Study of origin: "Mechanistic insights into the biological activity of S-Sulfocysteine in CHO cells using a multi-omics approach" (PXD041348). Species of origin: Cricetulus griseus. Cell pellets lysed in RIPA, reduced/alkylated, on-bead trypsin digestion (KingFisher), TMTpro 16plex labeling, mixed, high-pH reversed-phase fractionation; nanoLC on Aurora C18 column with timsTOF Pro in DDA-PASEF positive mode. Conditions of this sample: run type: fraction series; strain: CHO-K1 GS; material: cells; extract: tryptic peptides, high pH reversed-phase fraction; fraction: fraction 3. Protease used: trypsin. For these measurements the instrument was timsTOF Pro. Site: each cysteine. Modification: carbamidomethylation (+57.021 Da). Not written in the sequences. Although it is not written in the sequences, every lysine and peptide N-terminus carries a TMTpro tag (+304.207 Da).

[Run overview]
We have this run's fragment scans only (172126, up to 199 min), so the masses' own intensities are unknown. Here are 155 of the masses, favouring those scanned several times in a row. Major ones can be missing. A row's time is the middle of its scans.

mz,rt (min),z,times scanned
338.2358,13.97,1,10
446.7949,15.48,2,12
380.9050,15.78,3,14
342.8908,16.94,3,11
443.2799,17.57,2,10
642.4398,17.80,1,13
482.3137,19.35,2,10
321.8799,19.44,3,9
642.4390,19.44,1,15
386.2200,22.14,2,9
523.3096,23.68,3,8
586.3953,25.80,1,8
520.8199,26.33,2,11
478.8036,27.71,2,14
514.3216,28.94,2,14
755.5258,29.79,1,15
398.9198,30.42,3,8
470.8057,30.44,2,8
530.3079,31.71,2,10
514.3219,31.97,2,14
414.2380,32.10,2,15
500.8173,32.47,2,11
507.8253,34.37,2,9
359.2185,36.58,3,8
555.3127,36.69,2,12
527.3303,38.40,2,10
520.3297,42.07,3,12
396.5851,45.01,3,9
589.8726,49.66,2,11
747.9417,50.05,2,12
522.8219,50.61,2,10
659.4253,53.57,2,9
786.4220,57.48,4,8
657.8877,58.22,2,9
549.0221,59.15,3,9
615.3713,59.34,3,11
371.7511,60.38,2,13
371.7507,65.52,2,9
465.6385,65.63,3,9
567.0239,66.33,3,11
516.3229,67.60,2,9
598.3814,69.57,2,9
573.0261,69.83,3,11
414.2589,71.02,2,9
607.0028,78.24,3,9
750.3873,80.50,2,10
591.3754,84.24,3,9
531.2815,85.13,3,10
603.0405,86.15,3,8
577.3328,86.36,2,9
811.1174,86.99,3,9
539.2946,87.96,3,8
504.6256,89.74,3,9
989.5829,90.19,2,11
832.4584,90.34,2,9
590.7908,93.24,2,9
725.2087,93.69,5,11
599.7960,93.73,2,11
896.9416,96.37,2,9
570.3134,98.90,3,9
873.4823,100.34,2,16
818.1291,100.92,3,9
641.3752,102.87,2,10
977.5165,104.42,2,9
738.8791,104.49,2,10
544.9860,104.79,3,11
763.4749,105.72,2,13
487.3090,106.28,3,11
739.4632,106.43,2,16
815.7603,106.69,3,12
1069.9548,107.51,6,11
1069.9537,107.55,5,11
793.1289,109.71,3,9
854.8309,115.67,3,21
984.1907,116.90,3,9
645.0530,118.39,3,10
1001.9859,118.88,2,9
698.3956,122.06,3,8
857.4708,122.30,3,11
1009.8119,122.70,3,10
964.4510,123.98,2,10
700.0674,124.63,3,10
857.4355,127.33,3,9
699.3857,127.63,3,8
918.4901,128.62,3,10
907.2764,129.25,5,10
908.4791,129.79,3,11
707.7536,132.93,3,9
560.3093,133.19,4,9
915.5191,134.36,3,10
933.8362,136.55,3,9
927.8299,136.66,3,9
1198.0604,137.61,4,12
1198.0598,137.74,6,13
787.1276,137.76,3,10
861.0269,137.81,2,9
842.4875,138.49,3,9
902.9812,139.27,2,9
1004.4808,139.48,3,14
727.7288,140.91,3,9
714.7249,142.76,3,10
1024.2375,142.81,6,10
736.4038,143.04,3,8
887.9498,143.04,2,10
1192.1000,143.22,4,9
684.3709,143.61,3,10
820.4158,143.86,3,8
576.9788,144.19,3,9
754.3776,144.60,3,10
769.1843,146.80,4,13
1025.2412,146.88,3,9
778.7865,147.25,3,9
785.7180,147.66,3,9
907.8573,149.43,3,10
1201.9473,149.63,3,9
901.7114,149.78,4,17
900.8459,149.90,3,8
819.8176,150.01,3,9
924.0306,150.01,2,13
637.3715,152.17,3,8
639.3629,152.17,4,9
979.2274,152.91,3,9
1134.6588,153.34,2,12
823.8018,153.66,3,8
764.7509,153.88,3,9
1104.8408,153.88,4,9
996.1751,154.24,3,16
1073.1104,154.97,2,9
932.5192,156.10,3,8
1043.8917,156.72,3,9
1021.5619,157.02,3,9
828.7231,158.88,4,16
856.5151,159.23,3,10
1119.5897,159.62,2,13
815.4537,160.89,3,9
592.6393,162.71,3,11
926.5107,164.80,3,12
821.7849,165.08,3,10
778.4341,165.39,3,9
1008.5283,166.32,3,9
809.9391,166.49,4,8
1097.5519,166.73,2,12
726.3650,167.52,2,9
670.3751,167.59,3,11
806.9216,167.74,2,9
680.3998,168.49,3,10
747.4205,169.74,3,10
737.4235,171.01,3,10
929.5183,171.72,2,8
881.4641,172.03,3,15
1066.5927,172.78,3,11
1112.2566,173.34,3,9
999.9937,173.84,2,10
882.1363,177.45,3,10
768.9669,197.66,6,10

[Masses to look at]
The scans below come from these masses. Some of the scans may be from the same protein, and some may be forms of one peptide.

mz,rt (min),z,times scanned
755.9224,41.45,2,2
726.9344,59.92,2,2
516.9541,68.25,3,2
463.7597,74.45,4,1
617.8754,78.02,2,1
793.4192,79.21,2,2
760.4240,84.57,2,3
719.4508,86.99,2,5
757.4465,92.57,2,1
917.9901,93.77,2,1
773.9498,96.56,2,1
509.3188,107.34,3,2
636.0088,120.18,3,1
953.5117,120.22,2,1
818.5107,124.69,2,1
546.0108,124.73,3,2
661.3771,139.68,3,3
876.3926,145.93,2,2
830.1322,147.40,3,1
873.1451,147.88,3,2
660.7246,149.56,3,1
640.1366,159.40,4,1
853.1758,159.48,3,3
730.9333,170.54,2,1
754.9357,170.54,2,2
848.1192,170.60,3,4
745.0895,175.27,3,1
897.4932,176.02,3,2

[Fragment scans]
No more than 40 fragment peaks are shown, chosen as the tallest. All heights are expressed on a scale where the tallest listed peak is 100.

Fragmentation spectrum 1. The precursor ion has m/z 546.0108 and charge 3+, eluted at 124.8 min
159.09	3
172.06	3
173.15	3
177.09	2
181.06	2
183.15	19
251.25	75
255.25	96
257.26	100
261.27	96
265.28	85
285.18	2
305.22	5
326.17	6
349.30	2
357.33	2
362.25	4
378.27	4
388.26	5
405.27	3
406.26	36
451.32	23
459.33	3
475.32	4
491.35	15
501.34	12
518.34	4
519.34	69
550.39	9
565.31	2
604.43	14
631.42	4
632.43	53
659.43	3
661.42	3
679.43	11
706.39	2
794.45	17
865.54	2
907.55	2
What each peak is: int(PID) at 326.17 | a1+ at 378.27 | b1+ at 406.26 | y1+ at 451.32 | a2+ at 491.35 | b2-H2O+ at 501.34 | b2+ at 519.34 | y2+ at 550.39 | a3+ at 604.43 | b3+ at 632.43 | y3-H2O+ at 661.42 | y3+ at 679.43 | y4+ at 794.45 | y5+ at 907.55
Possible identities:
1. TLIPIDEVK	very high, 99%
Protein: Importin-4 isoform X1 (Ipo4, A0A9J7HGI5)

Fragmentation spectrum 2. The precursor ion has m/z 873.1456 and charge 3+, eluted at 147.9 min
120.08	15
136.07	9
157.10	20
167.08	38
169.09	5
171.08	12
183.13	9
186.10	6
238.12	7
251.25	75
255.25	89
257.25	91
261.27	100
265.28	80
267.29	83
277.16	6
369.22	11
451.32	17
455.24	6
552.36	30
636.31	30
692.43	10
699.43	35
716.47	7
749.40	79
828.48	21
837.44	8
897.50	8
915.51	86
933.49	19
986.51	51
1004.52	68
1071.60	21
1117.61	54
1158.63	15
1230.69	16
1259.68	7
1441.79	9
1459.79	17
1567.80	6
What each peak is: immonium F at 120.08 | y1+ at 451.32 | y2+ at 552.36 | b3+ at 636.31 | y3+ at 699.43 | b4+ at 749.40 | y4+ at 828.48 | y5-H2O+ at 897.50 | y5+ at 915.51 | b6+ at 933.49 | b7-H2O+ at 986.51 | b7+ at 1004.52 | y7+ at 1071.60 | b8+ at 1117.61 | y8+ at 1158.63 | b9+ at 1230.69 | y9+ at 1259.68 | b11-H2O+ at 1441.79 | b11+ at 1459.79
Possible identities:
1. ESDLPSAILQTSGVSEFTK	very high, 99%
Protein: Cell division cycle 5-like protein (Cdc5l, A0A9J7EZX4)

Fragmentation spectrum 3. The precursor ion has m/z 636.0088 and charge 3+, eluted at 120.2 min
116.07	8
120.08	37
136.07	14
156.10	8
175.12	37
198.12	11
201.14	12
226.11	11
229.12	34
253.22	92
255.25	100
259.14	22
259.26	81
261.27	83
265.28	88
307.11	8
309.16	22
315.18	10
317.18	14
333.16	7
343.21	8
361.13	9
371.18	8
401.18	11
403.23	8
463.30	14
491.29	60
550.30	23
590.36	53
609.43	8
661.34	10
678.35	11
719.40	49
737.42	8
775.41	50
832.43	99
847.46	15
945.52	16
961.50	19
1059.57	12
What each peak is: immonium F at 120.08 | y1+ at 175.12 | int(VE) at 229.12 | y3+ at 403.23 | a1+ at 463.30 | b1+ at 491.29 | y4+ at 550.30 | b2+ at 590.36 | y5-NH3+ at 661.34 | y5+ at 678.35 | b3+ at 719.40 | y6+ at 775.41 | y7+ at 832.43 | b4+ at 847.46 | y8+ at 945.52 | b5+ at 961.50 | y9+ at 1059.57
Possible identities:
1. WVEQNLGPQFVER	very high, 99%
Protein: 5',3'-nucleotidase, cytosolic (A0A8C2N5T6)

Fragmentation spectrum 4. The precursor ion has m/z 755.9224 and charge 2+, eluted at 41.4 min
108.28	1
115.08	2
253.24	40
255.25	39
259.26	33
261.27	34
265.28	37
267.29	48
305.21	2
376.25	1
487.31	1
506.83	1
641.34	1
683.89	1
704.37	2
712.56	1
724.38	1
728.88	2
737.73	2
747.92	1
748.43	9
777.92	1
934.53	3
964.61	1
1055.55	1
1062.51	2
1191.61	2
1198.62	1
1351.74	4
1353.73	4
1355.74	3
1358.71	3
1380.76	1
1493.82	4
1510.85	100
What each peak is: b1+ at 376.25 | y6+ at 934.53 | precursor+ at 1510.85
Possible identities:
1. ANSGPNTNK	very low, 35%
Protein: RING-type E3 ubiquitin-protein ligase PPIL2 (Ppil2, G3HFY4), if the peptide is right

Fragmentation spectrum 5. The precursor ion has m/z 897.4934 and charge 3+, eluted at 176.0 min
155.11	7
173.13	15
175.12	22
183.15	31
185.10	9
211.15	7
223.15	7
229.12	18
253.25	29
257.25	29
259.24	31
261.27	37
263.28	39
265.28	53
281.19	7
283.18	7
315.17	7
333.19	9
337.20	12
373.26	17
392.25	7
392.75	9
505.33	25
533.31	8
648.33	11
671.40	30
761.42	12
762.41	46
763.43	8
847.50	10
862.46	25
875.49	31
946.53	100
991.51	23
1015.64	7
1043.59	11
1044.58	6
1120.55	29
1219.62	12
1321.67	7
What each peak is: y1+ at 175.12 | int(LP-CO) at 183.15 | int(LP) at 211.15 | y3-H2O+ at 315.17 | y3+ at 333.19 | b1+ at 392.25 | b2+ at 505.33 | y5+ at 533.31 | y6+ at 648.33 | y7+ at 761.42 | b4+ at 762.41 | a5+ at 847.50 | y8+ at 862.46 | b5+ at 875.49 | b6+ at 946.53 | y9+ at 991.51 | b7+ at 1043.59 | y10+ at 1120.55 | y11+ at 1219.62
Possible identities:
1. SLPCIAPLLTTVEETLDTVSAR	very high, 99%
Protein: Carotenoid-cleaving dioxygenase, mitochondrial (H671_4g12047, A0A061IAI5)

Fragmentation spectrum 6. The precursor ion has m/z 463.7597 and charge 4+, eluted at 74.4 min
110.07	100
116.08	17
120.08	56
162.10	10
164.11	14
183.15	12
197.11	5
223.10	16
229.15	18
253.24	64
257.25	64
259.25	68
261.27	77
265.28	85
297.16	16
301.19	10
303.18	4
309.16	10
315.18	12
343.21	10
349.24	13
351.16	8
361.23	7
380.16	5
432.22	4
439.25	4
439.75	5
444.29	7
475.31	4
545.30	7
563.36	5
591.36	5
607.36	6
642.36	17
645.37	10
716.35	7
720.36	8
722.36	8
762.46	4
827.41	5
What each peak is: immonium H at 110.07 | immonium F at 120.08 | y2+ at 303.18 | y3+ at 432.22 | b5++ at 439.25 | y7++ at 439.75 | y4+ at 545.30 | b2-NH3+ at 591.36 | y5+ at 642.36 | b9-H2O++ at 645.37 | b4+ at 762.46
Possible identities:
1. RFPGDPHVPLEQR	very high, 99%
Protein: 5',3'-nucleotidase, cytosolic (A0A8C2N5T6)

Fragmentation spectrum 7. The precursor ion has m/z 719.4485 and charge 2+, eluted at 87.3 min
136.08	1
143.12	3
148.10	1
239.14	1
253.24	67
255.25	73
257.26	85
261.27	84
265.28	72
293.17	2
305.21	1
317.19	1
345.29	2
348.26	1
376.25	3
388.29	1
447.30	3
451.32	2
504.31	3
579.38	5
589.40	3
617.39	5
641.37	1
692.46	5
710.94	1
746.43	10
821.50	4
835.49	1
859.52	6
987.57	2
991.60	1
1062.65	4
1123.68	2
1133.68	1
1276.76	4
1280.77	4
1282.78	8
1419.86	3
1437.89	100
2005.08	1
What each peak is: whole tag at 305.21 | a1+ at 348.26 | b1+ at 376.25 | b2+ at 447.30 | y1+ at 451.32 | b3+ at 504.31 | y2+ at 579.38 | a4+ at 589.40 | b4+ at 617.39 | y3+ at 692.46 | precursor-NH3++ at 710.94 | b5+ at 746.43 | y4+ at 821.50 | b6+ at 859.52 | b7+ at 987.57 | y6+ at 991.60 | y7+ at 1062.65 | precursor+ at 1437.89
Possible identities:
1. AAGIEIQK	high, 90%
Protein: Cell division cycle 5-like protein (Cdc5l, A0A9J7EZX4)

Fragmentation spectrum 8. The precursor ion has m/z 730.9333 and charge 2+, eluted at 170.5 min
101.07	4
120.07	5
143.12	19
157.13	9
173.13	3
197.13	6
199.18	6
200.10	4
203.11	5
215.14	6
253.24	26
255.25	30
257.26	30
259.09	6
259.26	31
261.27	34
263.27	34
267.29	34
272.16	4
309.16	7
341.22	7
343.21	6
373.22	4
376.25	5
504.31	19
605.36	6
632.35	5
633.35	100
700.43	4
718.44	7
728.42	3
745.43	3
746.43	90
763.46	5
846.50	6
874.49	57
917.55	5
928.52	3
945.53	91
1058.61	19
What each peak is: immonium Q at 101.07 | int(QA) at 200.10 | y2-H2O+ at 215.14 | y3-H2O+ at 272.16 | b1+ at 376.25 | b2+ at 504.31 | a3+ at 605.36 | b3+ at 633.35 | a4+ at 718.44 | b4-H2O+ at 728.42 | b4+ at 746.43 | a5+ at 846.50 | b5+ at 874.49 | b6+ at 945.53 | b7+ at 1058.61
Possible identities:
1. AQELQALLGLT	very high, 99%
Protein: Importin-4 isoform X1 (Ipo4, A0A9J7HGI5)

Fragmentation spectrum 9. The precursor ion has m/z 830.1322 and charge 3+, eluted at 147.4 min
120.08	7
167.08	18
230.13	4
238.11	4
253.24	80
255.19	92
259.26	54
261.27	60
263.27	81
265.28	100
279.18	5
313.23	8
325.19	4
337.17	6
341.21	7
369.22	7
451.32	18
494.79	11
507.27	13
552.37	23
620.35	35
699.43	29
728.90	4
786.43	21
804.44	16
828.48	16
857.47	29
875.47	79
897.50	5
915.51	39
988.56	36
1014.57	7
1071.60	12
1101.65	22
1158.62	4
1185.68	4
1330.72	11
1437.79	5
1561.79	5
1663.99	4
Compared with scan 2, the neutral mass is about 129.04 Da lighter. The peaks in common include scan 2's y1+, y2+, y3+, y4+, y5+, y7+ and y8+. Shifted by that mass: that scan's b3+ to 507.27 (b2+ here), b4+ to 620.35 (b3+ here), b6+ to 804.44 (b5+ here), b7+ to 875.47 (b6+ here), b8+ to 988.56 (b7+ here).
What each peak is: immonium F at 120.08 | y3-H2O++ at 341.21 | y1+ at 451.32 | b2+ at 507.27 | y2+ at 552.37 | b3+ at 620.35 | y3+ at 699.43 | b5-H2O+ at 786.43 | b5+ at 804.44 | y4+ at 828.48 | b6-H2O+ at 857.47 | b6+ at 875.47 | y5-H2O+ at 897.50 | y5+ at 915.51 | b7+ at 988.56 | y6+ at 1014.57 | y7+ at 1071.60 | b8+ at 1101.65 | y8+ at 1158.62
Possible identities:
1. SDLPSAILQTSGVSEFTK	very high, 99%
Protein: Cell division cycle 5-like protein (Cdc5l, A0A9J7EZX4)

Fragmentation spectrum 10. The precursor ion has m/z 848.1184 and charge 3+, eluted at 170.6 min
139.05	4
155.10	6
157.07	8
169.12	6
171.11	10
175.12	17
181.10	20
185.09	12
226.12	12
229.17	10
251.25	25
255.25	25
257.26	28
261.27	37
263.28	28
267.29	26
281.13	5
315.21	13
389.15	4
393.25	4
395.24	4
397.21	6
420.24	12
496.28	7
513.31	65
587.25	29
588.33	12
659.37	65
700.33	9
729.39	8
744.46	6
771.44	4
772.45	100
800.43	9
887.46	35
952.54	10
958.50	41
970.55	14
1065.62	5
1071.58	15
What each peak is: y1+ at 175.12 | int(PQ) at 226.12 | int(LCD) at 389.15 | b1+ at 420.24 | y4+ at 513.31 | int(PTLCD) at 587.25 | b3+ at 588.33 | b4+ at 659.37 | int(PTLCDL) at 700.33 | y6+ at 729.39 | a5+ at 744.46 | b5+ at 772.45 | y7+ at 800.43 | y8+ at 887.46 | b7-H2O+ at 952.54 | y9+ at 958.50 | b7+ at 970.55 | b8-H2O+ at 1065.62 | y10+ at 1071.58
Possible identities:
1. DPAALPTLCDLLASATDPQIR	very high, 99%
Protein: Importin-4 isoform X1 (Ipo4, A0A9J7HGI5)

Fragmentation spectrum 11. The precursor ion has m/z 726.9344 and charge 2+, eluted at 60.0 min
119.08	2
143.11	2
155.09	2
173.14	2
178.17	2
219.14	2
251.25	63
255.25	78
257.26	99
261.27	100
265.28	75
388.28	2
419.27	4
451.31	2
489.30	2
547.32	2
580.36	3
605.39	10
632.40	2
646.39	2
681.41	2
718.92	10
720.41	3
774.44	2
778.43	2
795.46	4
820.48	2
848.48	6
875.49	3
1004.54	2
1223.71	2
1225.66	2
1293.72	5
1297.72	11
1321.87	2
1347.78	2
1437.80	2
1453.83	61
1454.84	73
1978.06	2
What each peak is: y1+ at 451.31 | y3+ at 605.39 | b4+ at 720.41 | y5+ at 820.48 | b5+ at 848.48
Possible identities:
1. LSQSQPGK	high, 90%
Protein: RING-type E3 ubiquitin-protein ligase PPIL2 (Ppil2, G3HFY4)

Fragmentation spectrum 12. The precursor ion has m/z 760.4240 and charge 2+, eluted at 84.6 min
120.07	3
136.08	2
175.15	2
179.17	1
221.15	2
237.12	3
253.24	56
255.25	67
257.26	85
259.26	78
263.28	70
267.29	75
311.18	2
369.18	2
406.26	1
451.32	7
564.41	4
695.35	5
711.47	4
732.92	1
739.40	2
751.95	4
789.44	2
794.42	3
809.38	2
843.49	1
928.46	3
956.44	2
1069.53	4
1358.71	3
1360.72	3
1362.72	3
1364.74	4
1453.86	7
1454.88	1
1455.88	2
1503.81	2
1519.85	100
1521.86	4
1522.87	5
What each peak is: b1+ at 406.26 | y1+ at 451.32 | y2+ at 564.41 | b3+ at 695.35 | y3+ at 711.47 | b4+ at 809.38 | b5+ at 956.44 | b6+ at 1069.53 | precursor+ at 1519.85
Possible identities:
1. TCENFIK	high, 90%
Protein: RING-type E3 ubiquitin-protein ligase PPIL2 (Ppil2, G3HFY4)

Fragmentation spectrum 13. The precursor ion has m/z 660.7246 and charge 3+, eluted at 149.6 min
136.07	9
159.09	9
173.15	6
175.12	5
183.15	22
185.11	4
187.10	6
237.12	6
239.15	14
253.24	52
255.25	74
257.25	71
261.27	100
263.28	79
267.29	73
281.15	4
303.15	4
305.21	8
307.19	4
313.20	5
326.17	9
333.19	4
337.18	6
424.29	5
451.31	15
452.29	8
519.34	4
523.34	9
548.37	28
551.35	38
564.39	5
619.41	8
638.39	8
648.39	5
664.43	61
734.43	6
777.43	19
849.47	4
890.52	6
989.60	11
What each peak is: whole tag at 305.21 | int(PLD) at 326.17 | a1+ at 424.29 | y2+ at 548.37 | b2+ at 551.35 | y3+ at 619.41 | b3+ at 664.43 | y4+ at 734.43 | b6+ at 989.60
Possible identities:
1. FVLPLDVSADAPK	very high, 99%
Protein: Carotenoid-cleaving dioxygenase, mitochondrial (H671_4g12047, A0A061IAI5)

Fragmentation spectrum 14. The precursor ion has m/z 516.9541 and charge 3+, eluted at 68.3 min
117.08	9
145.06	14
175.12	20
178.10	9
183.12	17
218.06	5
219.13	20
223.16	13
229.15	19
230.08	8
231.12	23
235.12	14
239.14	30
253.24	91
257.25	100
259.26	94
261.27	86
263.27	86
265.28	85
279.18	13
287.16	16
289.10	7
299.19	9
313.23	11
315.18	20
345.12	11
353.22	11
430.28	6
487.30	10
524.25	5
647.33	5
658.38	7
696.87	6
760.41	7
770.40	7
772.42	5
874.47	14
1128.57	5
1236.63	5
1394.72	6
What each peak is: y1+ at 175.12 | y4+ at 430.28 | y5+ at 487.30 | y6+ at 647.33 | b3-NH3+ at 658.38 | y7+ at 760.41 | b4-NH3+ at 772.42 | y8+ at 874.47 | y10-NH3+ at 1128.57
Possible identities:
1. VRDNICGALAR	high, 90%
Protein: Importin-4 isoform X1 (Ipo4, A0A9J7HGI5)

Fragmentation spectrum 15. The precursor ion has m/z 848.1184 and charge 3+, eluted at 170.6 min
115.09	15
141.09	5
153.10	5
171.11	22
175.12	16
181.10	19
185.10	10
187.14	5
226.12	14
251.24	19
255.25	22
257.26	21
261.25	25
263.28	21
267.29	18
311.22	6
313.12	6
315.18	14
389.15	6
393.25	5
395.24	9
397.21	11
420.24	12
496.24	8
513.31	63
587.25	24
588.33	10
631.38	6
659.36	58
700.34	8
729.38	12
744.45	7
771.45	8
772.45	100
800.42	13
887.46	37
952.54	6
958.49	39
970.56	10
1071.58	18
Same precursor as scan 10 and at about the same time. Recurring here: that scan's b7+, y1+, y4+, y6+, y7+, y8+, y9+ and y10+.
What each peak is: y1+ at 175.12 | int(PQ) at 226.12 | int(LCD) at 389.15 | b1+ at 420.24 | y4+ at 513.31 | int(PTLCD) at 587.25 | b3+ at 588.33 | b4+ at 659.36 | y6+ at 729.38 | a5+ at 744.45 | b5+ at 772.45 | y7+ at 800.42 | y8+ at 887.46 | b7-H2O+ at 952.54 | y9+ at 958.49 | b7+ at 970.56 | y10+ at 1071.58
Possible identities:
1. DPAALPTLCDLLASATDPQIR	very high, 99%
Protein: Importin-4 isoform X1 (Ipo4, A0A9J7HGI5)

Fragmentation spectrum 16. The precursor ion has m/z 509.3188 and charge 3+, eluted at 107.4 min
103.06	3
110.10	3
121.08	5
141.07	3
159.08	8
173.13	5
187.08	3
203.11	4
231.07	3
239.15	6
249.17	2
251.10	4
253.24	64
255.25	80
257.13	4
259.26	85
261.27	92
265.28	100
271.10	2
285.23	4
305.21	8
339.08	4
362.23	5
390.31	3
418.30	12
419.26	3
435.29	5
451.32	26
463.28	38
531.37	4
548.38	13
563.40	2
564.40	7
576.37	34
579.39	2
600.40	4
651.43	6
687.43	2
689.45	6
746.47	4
What each peak is: whole tag at 305.21 | b1+ at 362.23 | a2+ at 435.29 | y1+ at 451.32 | b2+ at 463.28 | a3+ at 548.38 | y2+ at 564.40 | b3+ at 576.37 | y3+ at 651.43 | b4+ at 689.45 | b5+ at 746.47
Possible identities:
1. GTLLGESLK	very high, 99%
Protein: TIP41-like protein (I79_008833, G3HE59)

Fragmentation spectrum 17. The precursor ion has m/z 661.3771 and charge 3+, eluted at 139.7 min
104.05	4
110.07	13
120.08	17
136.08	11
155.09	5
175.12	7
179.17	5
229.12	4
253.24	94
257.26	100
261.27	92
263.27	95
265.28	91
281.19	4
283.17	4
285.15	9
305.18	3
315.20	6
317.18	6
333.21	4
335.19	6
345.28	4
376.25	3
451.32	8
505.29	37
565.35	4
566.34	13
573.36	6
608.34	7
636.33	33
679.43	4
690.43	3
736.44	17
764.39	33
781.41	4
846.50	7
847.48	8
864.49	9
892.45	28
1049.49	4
What each peak is: immonium M at 104.05 | b1+ at 376.25 | y1+ at 451.32 | b2+ at 505.29 | y2+ at 566.34 | a3+ at 608.34 | b3+ at 636.33 | y3+ at 679.43 | y4+ at 736.44 | b4+ at 764.39 | y5-H2O+ at 846.50 | y5-NH3+ at 847.48 | b5+ at 892.45
Possible identities:
1. AEMQQILQGLDK	very high, 99%
Protein: Argininosuccinate lyase (Asl, G3IDU6)

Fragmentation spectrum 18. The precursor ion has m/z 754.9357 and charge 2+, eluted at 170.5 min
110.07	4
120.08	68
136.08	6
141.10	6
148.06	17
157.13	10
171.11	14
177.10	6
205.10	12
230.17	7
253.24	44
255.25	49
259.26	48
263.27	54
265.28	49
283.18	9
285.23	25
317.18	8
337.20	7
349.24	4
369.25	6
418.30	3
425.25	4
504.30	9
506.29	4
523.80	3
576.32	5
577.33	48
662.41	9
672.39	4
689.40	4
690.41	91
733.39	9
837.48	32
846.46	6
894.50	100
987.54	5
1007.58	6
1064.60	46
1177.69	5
What each peak is: immonium F at 120.08 | y1+ at 148.06 | int(GL) at 171.11 | b2+ at 506.29 | b3+ at 577.33 | y7+ at 672.39 | b4+ at 690.41 | b5+ at 837.48 | b6+ at 894.50 | b7+ at 1007.58 | b8+ at 1064.60 | b9+ at 1177.69
Possible identities:
1. SNAIFGLGLLAE	very high, 99%
Protein: Importin-4 isoform X1 (Ipo4, A0A9J7HGI5)

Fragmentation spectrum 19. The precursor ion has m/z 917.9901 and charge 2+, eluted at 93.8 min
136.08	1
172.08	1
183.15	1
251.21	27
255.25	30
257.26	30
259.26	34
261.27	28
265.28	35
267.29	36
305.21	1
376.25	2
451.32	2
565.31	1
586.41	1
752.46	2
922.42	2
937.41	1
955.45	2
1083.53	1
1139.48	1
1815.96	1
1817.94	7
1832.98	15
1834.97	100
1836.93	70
What each peak is: immonium Y at 136.08 | whole tag at 305.21 | y1+ at 451.32 | y4+ at 752.46 | b5+ at 955.45 | b6+ at 1083.53 | precursor+ at 1834.97
Possible identities:
1. CVNNYQGMLK	high, 90%
Protein: TIP41-like protein (I79_008833, G3HE59)

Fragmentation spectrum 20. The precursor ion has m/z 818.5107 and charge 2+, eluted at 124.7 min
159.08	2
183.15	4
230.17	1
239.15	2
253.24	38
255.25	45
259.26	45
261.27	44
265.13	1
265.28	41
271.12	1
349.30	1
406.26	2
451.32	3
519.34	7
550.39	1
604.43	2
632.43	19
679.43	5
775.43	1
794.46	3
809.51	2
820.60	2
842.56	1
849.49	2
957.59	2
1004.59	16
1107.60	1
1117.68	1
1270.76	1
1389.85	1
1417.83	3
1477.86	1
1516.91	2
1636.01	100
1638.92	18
The same neutral mass as scan 1, at another charge and at about the same time. Recurring here: scan 1's b1+, b2+, b3+, y1+, y2+, y3+ and y4+.
What each peak is: b1+ at 406.26 | y1+ at 451.32 | b2+ at 519.34 | y2+ at 550.39 | a3+ at 604.43 | b3+ at 632.43 | y3+ at 679.43 | y4+ at 794.46 | precursor-H2O++ at 809.51 | b5+ at 842.56 | b6+ at 957.59 | y6+ at 1004.59 | y7+ at 1117.68 | precursor+ at 1636.01
Possible identities:
1. TLIPIDEVK	very high, 99%
Protein: Importin-4 isoform X1 (Ipo4, A0A9J7HGI5)

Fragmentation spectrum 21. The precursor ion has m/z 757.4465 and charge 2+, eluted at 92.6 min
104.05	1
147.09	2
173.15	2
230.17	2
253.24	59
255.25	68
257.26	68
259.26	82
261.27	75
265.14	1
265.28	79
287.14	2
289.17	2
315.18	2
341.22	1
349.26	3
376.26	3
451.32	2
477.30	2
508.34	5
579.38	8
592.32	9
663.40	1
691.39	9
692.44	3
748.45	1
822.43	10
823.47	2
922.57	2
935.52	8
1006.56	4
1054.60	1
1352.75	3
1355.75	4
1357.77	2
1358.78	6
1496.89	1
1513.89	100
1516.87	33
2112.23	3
What each peak is: immonium M at 104.05 | b1+ at 376.26 | y1+ at 451.32 | b2+ at 477.30 | y2+ at 508.34 | y3+ at 579.38 | b3+ at 592.32 | a4+ at 663.40 | b4+ at 691.39 | precursor-H2O++ at 748.45 | b5+ at 822.43 | y6+ at 922.57 | b6+ at 935.52 | b7+ at 1006.56 | precursor+ at 1513.89
Possible identities:
1. ATDVMIAGK	high, 90%
Protein: Adenosylhomocysteinase (Ahcy, G3HAN8)

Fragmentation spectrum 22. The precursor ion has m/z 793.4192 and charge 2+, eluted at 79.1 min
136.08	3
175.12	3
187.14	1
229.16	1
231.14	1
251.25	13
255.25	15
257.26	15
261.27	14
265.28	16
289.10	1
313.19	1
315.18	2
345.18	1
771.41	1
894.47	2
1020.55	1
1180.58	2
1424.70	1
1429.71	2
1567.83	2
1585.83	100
What each peak is: immonium Y at 136.08 | y1+ at 175.12 | b6+ at 894.47 | y10+ at 1020.55 | y11+ at 1180.58 | precursor+ at 1585.83
Possible identities:
1. TCGAVTLYPSGR	high, 90%
Protein: Importin-4 isoform X1 (Ipo4, A0A9J7HGI5)

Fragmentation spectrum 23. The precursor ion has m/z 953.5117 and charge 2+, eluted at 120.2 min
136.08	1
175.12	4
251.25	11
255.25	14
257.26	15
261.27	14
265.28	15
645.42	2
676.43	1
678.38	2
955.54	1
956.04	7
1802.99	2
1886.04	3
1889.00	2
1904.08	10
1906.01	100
What each peak is: y1+ at 175.12 | precursor+ at 1906.01
Possible identities:
1. WVEQNLGPQFVER	low, 60%
Protein: 5',3'-nucleotidase, cytosolic (A0A8C2N5T6), if the peptide is right

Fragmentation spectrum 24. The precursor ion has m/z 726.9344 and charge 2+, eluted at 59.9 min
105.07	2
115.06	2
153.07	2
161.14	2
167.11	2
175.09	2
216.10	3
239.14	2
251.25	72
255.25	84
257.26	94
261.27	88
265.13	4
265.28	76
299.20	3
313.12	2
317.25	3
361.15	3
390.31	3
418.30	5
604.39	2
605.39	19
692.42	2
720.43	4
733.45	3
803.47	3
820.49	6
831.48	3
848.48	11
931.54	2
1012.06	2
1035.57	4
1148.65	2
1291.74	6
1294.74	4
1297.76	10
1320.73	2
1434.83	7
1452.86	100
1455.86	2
The same precursor as scan 11 and at about the same time. The peaks in common include that scan's b5+, y3+ and y5+.
What each peak is: a1+ at 390.31 | b1+ at 418.30 | y3+ at 605.39 | b4+ at 720.43 | y4+ at 733.45 | y5+ at 820.49 | b5+ at 848.48 | y7+ at 1035.57 | precursor+ at 1452.86
Possible identities:
1. LSQSQPGK	high, 90%
Protein: RING-type E3 ubiquitin-protein ligase PPIL2 (Ppil2, G3HFY4)

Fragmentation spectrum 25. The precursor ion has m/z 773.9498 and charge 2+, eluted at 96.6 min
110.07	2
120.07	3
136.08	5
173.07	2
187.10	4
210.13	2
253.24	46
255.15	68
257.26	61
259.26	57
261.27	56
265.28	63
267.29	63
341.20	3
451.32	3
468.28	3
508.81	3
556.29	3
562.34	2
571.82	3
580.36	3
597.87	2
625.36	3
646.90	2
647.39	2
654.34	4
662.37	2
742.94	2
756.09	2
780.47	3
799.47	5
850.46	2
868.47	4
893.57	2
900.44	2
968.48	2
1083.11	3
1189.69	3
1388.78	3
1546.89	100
What each peak is: immonium Y at 136.08 | y1+ at 451.32 | b1+ at 468.28 | y2+ at 580.36 | b3+ at 654.34 | y4+ at 780.47 | b5-H2O+ at 850.46 | b5+ at 868.47 | y5+ at 893.57 | precursor+ at 1546.89
Possible identities:
1. YADLTVEK	high, 90%
Protein: Cell division cycle 5-like protein (Cdc5l, A0A9J7EZX4)

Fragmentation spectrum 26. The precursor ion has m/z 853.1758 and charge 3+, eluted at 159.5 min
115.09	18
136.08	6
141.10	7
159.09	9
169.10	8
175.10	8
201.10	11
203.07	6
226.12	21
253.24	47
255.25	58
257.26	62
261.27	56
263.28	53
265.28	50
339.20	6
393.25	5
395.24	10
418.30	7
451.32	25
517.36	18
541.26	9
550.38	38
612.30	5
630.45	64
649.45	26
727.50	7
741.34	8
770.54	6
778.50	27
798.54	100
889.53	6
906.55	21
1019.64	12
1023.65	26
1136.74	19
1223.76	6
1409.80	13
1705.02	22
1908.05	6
What each peak is: int(PQI) at 339.20 | b1+ at 418.30 | y1+ at 451.32 | b2+ at 517.36 | int(PQISD) at 541.26 | y2+ at 550.38 | int(PQISDA) at 612.30 | b3+ at 630.45 | y3+ at 649.45 | b4+ at 727.50 | a5+ at 770.54 | y4+ at 778.50 | b5+ at 798.54 | y5-NH3+ at 889.53 | y5+ at 906.55 | y6+ at 1019.64 | b7+ at 1023.65 | b8+ at 1136.74 | b9+ at 1223.76
Possible identities:
1. LVLPAPQISDAELQEVVK	very high, 99%
Protein: Cell division cycle 5-like protein (Cdc5l, A0A9J7EZX4)

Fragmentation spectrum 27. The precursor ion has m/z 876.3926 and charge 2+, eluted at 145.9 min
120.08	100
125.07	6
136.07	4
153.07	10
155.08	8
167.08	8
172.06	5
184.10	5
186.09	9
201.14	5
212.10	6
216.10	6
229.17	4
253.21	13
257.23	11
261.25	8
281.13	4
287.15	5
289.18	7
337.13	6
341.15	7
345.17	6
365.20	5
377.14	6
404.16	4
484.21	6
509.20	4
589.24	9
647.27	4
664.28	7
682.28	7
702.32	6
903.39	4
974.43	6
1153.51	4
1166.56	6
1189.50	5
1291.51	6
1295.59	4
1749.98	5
What each peak is: no ion series assigned
Possible identities: not identified

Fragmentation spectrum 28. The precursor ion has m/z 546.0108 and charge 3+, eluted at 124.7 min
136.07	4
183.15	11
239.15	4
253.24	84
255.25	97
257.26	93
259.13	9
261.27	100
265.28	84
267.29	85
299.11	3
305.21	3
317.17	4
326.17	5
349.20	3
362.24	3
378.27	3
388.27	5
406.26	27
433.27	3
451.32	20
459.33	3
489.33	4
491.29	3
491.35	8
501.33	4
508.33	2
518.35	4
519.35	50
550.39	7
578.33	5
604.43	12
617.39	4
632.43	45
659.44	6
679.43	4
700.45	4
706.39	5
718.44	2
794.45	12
Same precursor as scan 1 and at about the same time. Recurring here: that scan's b1+, b2+, b3+, y1+, y2+, y3+ and y4+.
What each peak is: whole tag at 305.21 | int(PID) at 326.17 | a1+ at 378.27 | b1+ at 406.26 | y1+ at 451.32 | a2+ at 491.35 | b2-H2O+ at 501.33 | b2+ at 519.35 | y2+ at 550.39 | a3+ at 604.43 | b3+ at 632.43 | y3+ at 679.43 | y4+ at 794.45
Possible identities:
1. TLIPIDEVK	very high, 99%
Protein: Importin-4 isoform X1 (Ipo4, A0A9J7HGI5)

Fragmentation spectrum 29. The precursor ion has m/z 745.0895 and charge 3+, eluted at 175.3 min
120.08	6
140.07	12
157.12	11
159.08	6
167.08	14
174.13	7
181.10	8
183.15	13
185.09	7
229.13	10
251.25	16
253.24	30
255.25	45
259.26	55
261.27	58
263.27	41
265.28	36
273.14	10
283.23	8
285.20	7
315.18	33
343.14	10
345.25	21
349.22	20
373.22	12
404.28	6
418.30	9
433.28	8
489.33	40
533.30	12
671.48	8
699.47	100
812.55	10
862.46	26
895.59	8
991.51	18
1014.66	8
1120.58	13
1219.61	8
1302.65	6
Compared with scan 5, this peptide measures about 457.21 Da lighter. The peaks in common include scan 5's y5+, y8+, y9+ and y11+.
What each peak is: y2-NH3+ at 229.13 | y3-H2O+ at 315.18 | b1+ at 418.30 | b2+ at 489.33 | y5+ at 533.30 | a4+ at 671.48 | b4+ at 699.47 | b5+ at 812.55 | y8+ at 862.46 | b6-H2O+ at 895.59 | y9+ at 991.51 | b7+ at 1014.66 | y11+ at 1219.61 | y12-H2O+ at 1302.65
Possible identities:
1. IAPLLTTVEETLDTVSAR	high, 90%
Protein: Carotenoid-cleaving dioxygenase, mitochondrial (H671_4g12047, A0A061IAI5)

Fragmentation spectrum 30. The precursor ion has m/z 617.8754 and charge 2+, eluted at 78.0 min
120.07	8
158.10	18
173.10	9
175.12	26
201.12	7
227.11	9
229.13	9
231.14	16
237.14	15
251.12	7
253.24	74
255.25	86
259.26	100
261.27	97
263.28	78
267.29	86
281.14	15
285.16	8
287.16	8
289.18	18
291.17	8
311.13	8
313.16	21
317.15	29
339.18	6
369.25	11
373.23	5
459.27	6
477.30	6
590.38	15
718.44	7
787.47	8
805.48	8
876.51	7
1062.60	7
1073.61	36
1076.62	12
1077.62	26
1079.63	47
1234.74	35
What each peak is: y1-NH3+ at 158.10 | y1+ at 175.12 | y2-NH3+ at 229.13 | b2+ at 477.30 | b3+ at 590.38 | b4+ at 718.44 | b5-H2O+ at 787.47 | b5+ at 805.48 | b6+ at 876.51 | precursor+ at 1234.74
Possible identities:
1. TALQSALAR	high, 90%
Protein: Importin-4 isoform X1 (Ipo4, A0A9J7HGI5)

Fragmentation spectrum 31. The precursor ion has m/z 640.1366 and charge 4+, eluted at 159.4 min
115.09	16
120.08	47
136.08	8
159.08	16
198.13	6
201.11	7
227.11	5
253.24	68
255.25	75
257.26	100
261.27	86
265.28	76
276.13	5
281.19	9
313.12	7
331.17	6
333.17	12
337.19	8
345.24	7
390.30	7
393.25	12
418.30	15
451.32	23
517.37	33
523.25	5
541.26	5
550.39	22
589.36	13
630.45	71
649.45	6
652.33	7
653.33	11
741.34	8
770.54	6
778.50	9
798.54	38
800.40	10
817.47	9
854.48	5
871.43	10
Same neutral mass as scan 26, in a different charge state and at about the same time. The peaks in common include scan 26's b1+, b2+, b3+, b5+, y1+, y2+, y3+ and y4+.
What each peak is: a1+ at 390.30 | b1+ at 418.30 | y1+ at 451.32 | b2+ at 517.37 | int(PQISD) at 541.26 | y2+ at 550.39 | b3+ at 630.45 | y3+ at 649.45 | y4+ at 778.50 | b5+ at 798.54
Possible identities:
1. LVLPAPQISDAELQEVVK	high, 90%
Protein: Cell division cycle 5-like protein (Cdc5l, A0A9J7EZX4)

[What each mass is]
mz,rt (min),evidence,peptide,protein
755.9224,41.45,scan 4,ANSGPNTNK (only a guess),"Ppil2, if the peptide is right"
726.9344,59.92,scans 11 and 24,LSQSQPGK,Ppil2
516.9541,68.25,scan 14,VRDNICGALAR,Ipo4
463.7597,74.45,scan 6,RFPGDPHVPLEQR,"5',3'-nucleotidase, cytosolic (A0A8C2N5T6)"
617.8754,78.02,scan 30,TALQSALAR,Ipo4
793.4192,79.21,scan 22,TCGAVTLYPSGR,Ipo4
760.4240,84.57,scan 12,TCENFIK,Ppil2
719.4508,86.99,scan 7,AAGIEIQK,Cdc5l
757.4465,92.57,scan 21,ATDVMIAGK,Ahcy
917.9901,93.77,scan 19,CVNNYQGMLK,TIP41-like protein (G3HE59)
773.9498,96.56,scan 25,YADLTVEK,Cdc5l
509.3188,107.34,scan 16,GTLLGESLK,TIP41-like protein (G3HE59)
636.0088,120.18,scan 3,WVEQNLGPQFVER,"5',3'-nucleotidase, cytosolic (A0A8C2N5T6)"
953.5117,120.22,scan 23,WVEQNLGPQFVER (uncertain),"5',3'-nucleotidase, cytosolic (A0A8C2N5T6), if the peptide is right"
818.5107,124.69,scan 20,TLIPIDEVK,Ipo4
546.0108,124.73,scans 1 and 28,TLIPIDEVK,Ipo4
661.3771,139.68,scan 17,AEMQQILQGLDK,Asl
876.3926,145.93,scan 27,unknown,-
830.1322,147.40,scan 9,SDLPSAILQTSGVSEFTK,Cdc5l
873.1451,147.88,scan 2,ESDLPSAILQTSGVSEFTK,Cdc5l
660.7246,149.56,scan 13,FVLPLDVSADAPK,"Carotenoid-cleaving dioxygenase, mitochondrial (A0A061IAI5)"
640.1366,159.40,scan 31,LVLPAPQISDAELQEVVK,Cdc5l
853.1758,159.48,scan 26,LVLPAPQISDAELQEVVK,Cdc5l
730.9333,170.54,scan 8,AQELQALLGLT,Ipo4
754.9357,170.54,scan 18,SNAIFGLGLLAE,Ipo4
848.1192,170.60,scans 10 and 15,DPAALPTLCDLLASATDPQIR,Ipo4
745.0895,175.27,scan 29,IAPLLTTVEETLDTVSAR,"Carotenoid-cleaving dioxygenase, mitochondrial (A0A061IAI5)"
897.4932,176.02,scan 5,SLPCIAPLLTTVEETLDTVSAR,"Carotenoid-cleaving dioxygenase, mitochondrial (A0A061IAI5)"

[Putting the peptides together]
- Scans 1, 8, 10, 14, 15, 18, 20, 22, 28 and 30: 7 peptides of Importin-4 isoform X1 (Ipo4, A0A9J7HGI5). These scans cover residues 34-54, 212-220, 742-750, 781-792, 917-928, 957-967 and 1104-1114 of its 1114 residues.
- Scans 2, 7, 9, 25, 26 and 31: 5 peptides of Cell division cycle 5-like protein (Cdc5l, A0A9J7EZX4). These scans cover residues 193-200, 272-290, 295-312 and 788-795 of its 802 residues.
- Scans 3 and 6: 2 peptides of 5',3'-nucleotidase, cytosolic (A0A8C2N5T6). These scans cover residues 31-43 and 117-129 of its 200 residues. Scan 23 may belong here too.
- Scans 5, 13 and 29: 3 peptides of Carotenoid-cleaving dioxygenase, mitochondrial (H671_4g12047, A0A061IAI5). These scans cover residues 7-28 and 415-427 of its 583 residues.
- Scans 11, 12 and 24: 2 peptides of RING-type E3 ubiquitin-protein ligase PPIL2 (Ppil2, G3HFY4). These scans cover residues 303-309 and 464-471 of its 521 residues. Scan 4 may belong here too.
- Scans 16 and 19: 2 peptides of TIP41-like protein (I79_008833, G3HE59). These scans cover residues 34-43 and 77-85 of its 282 residues.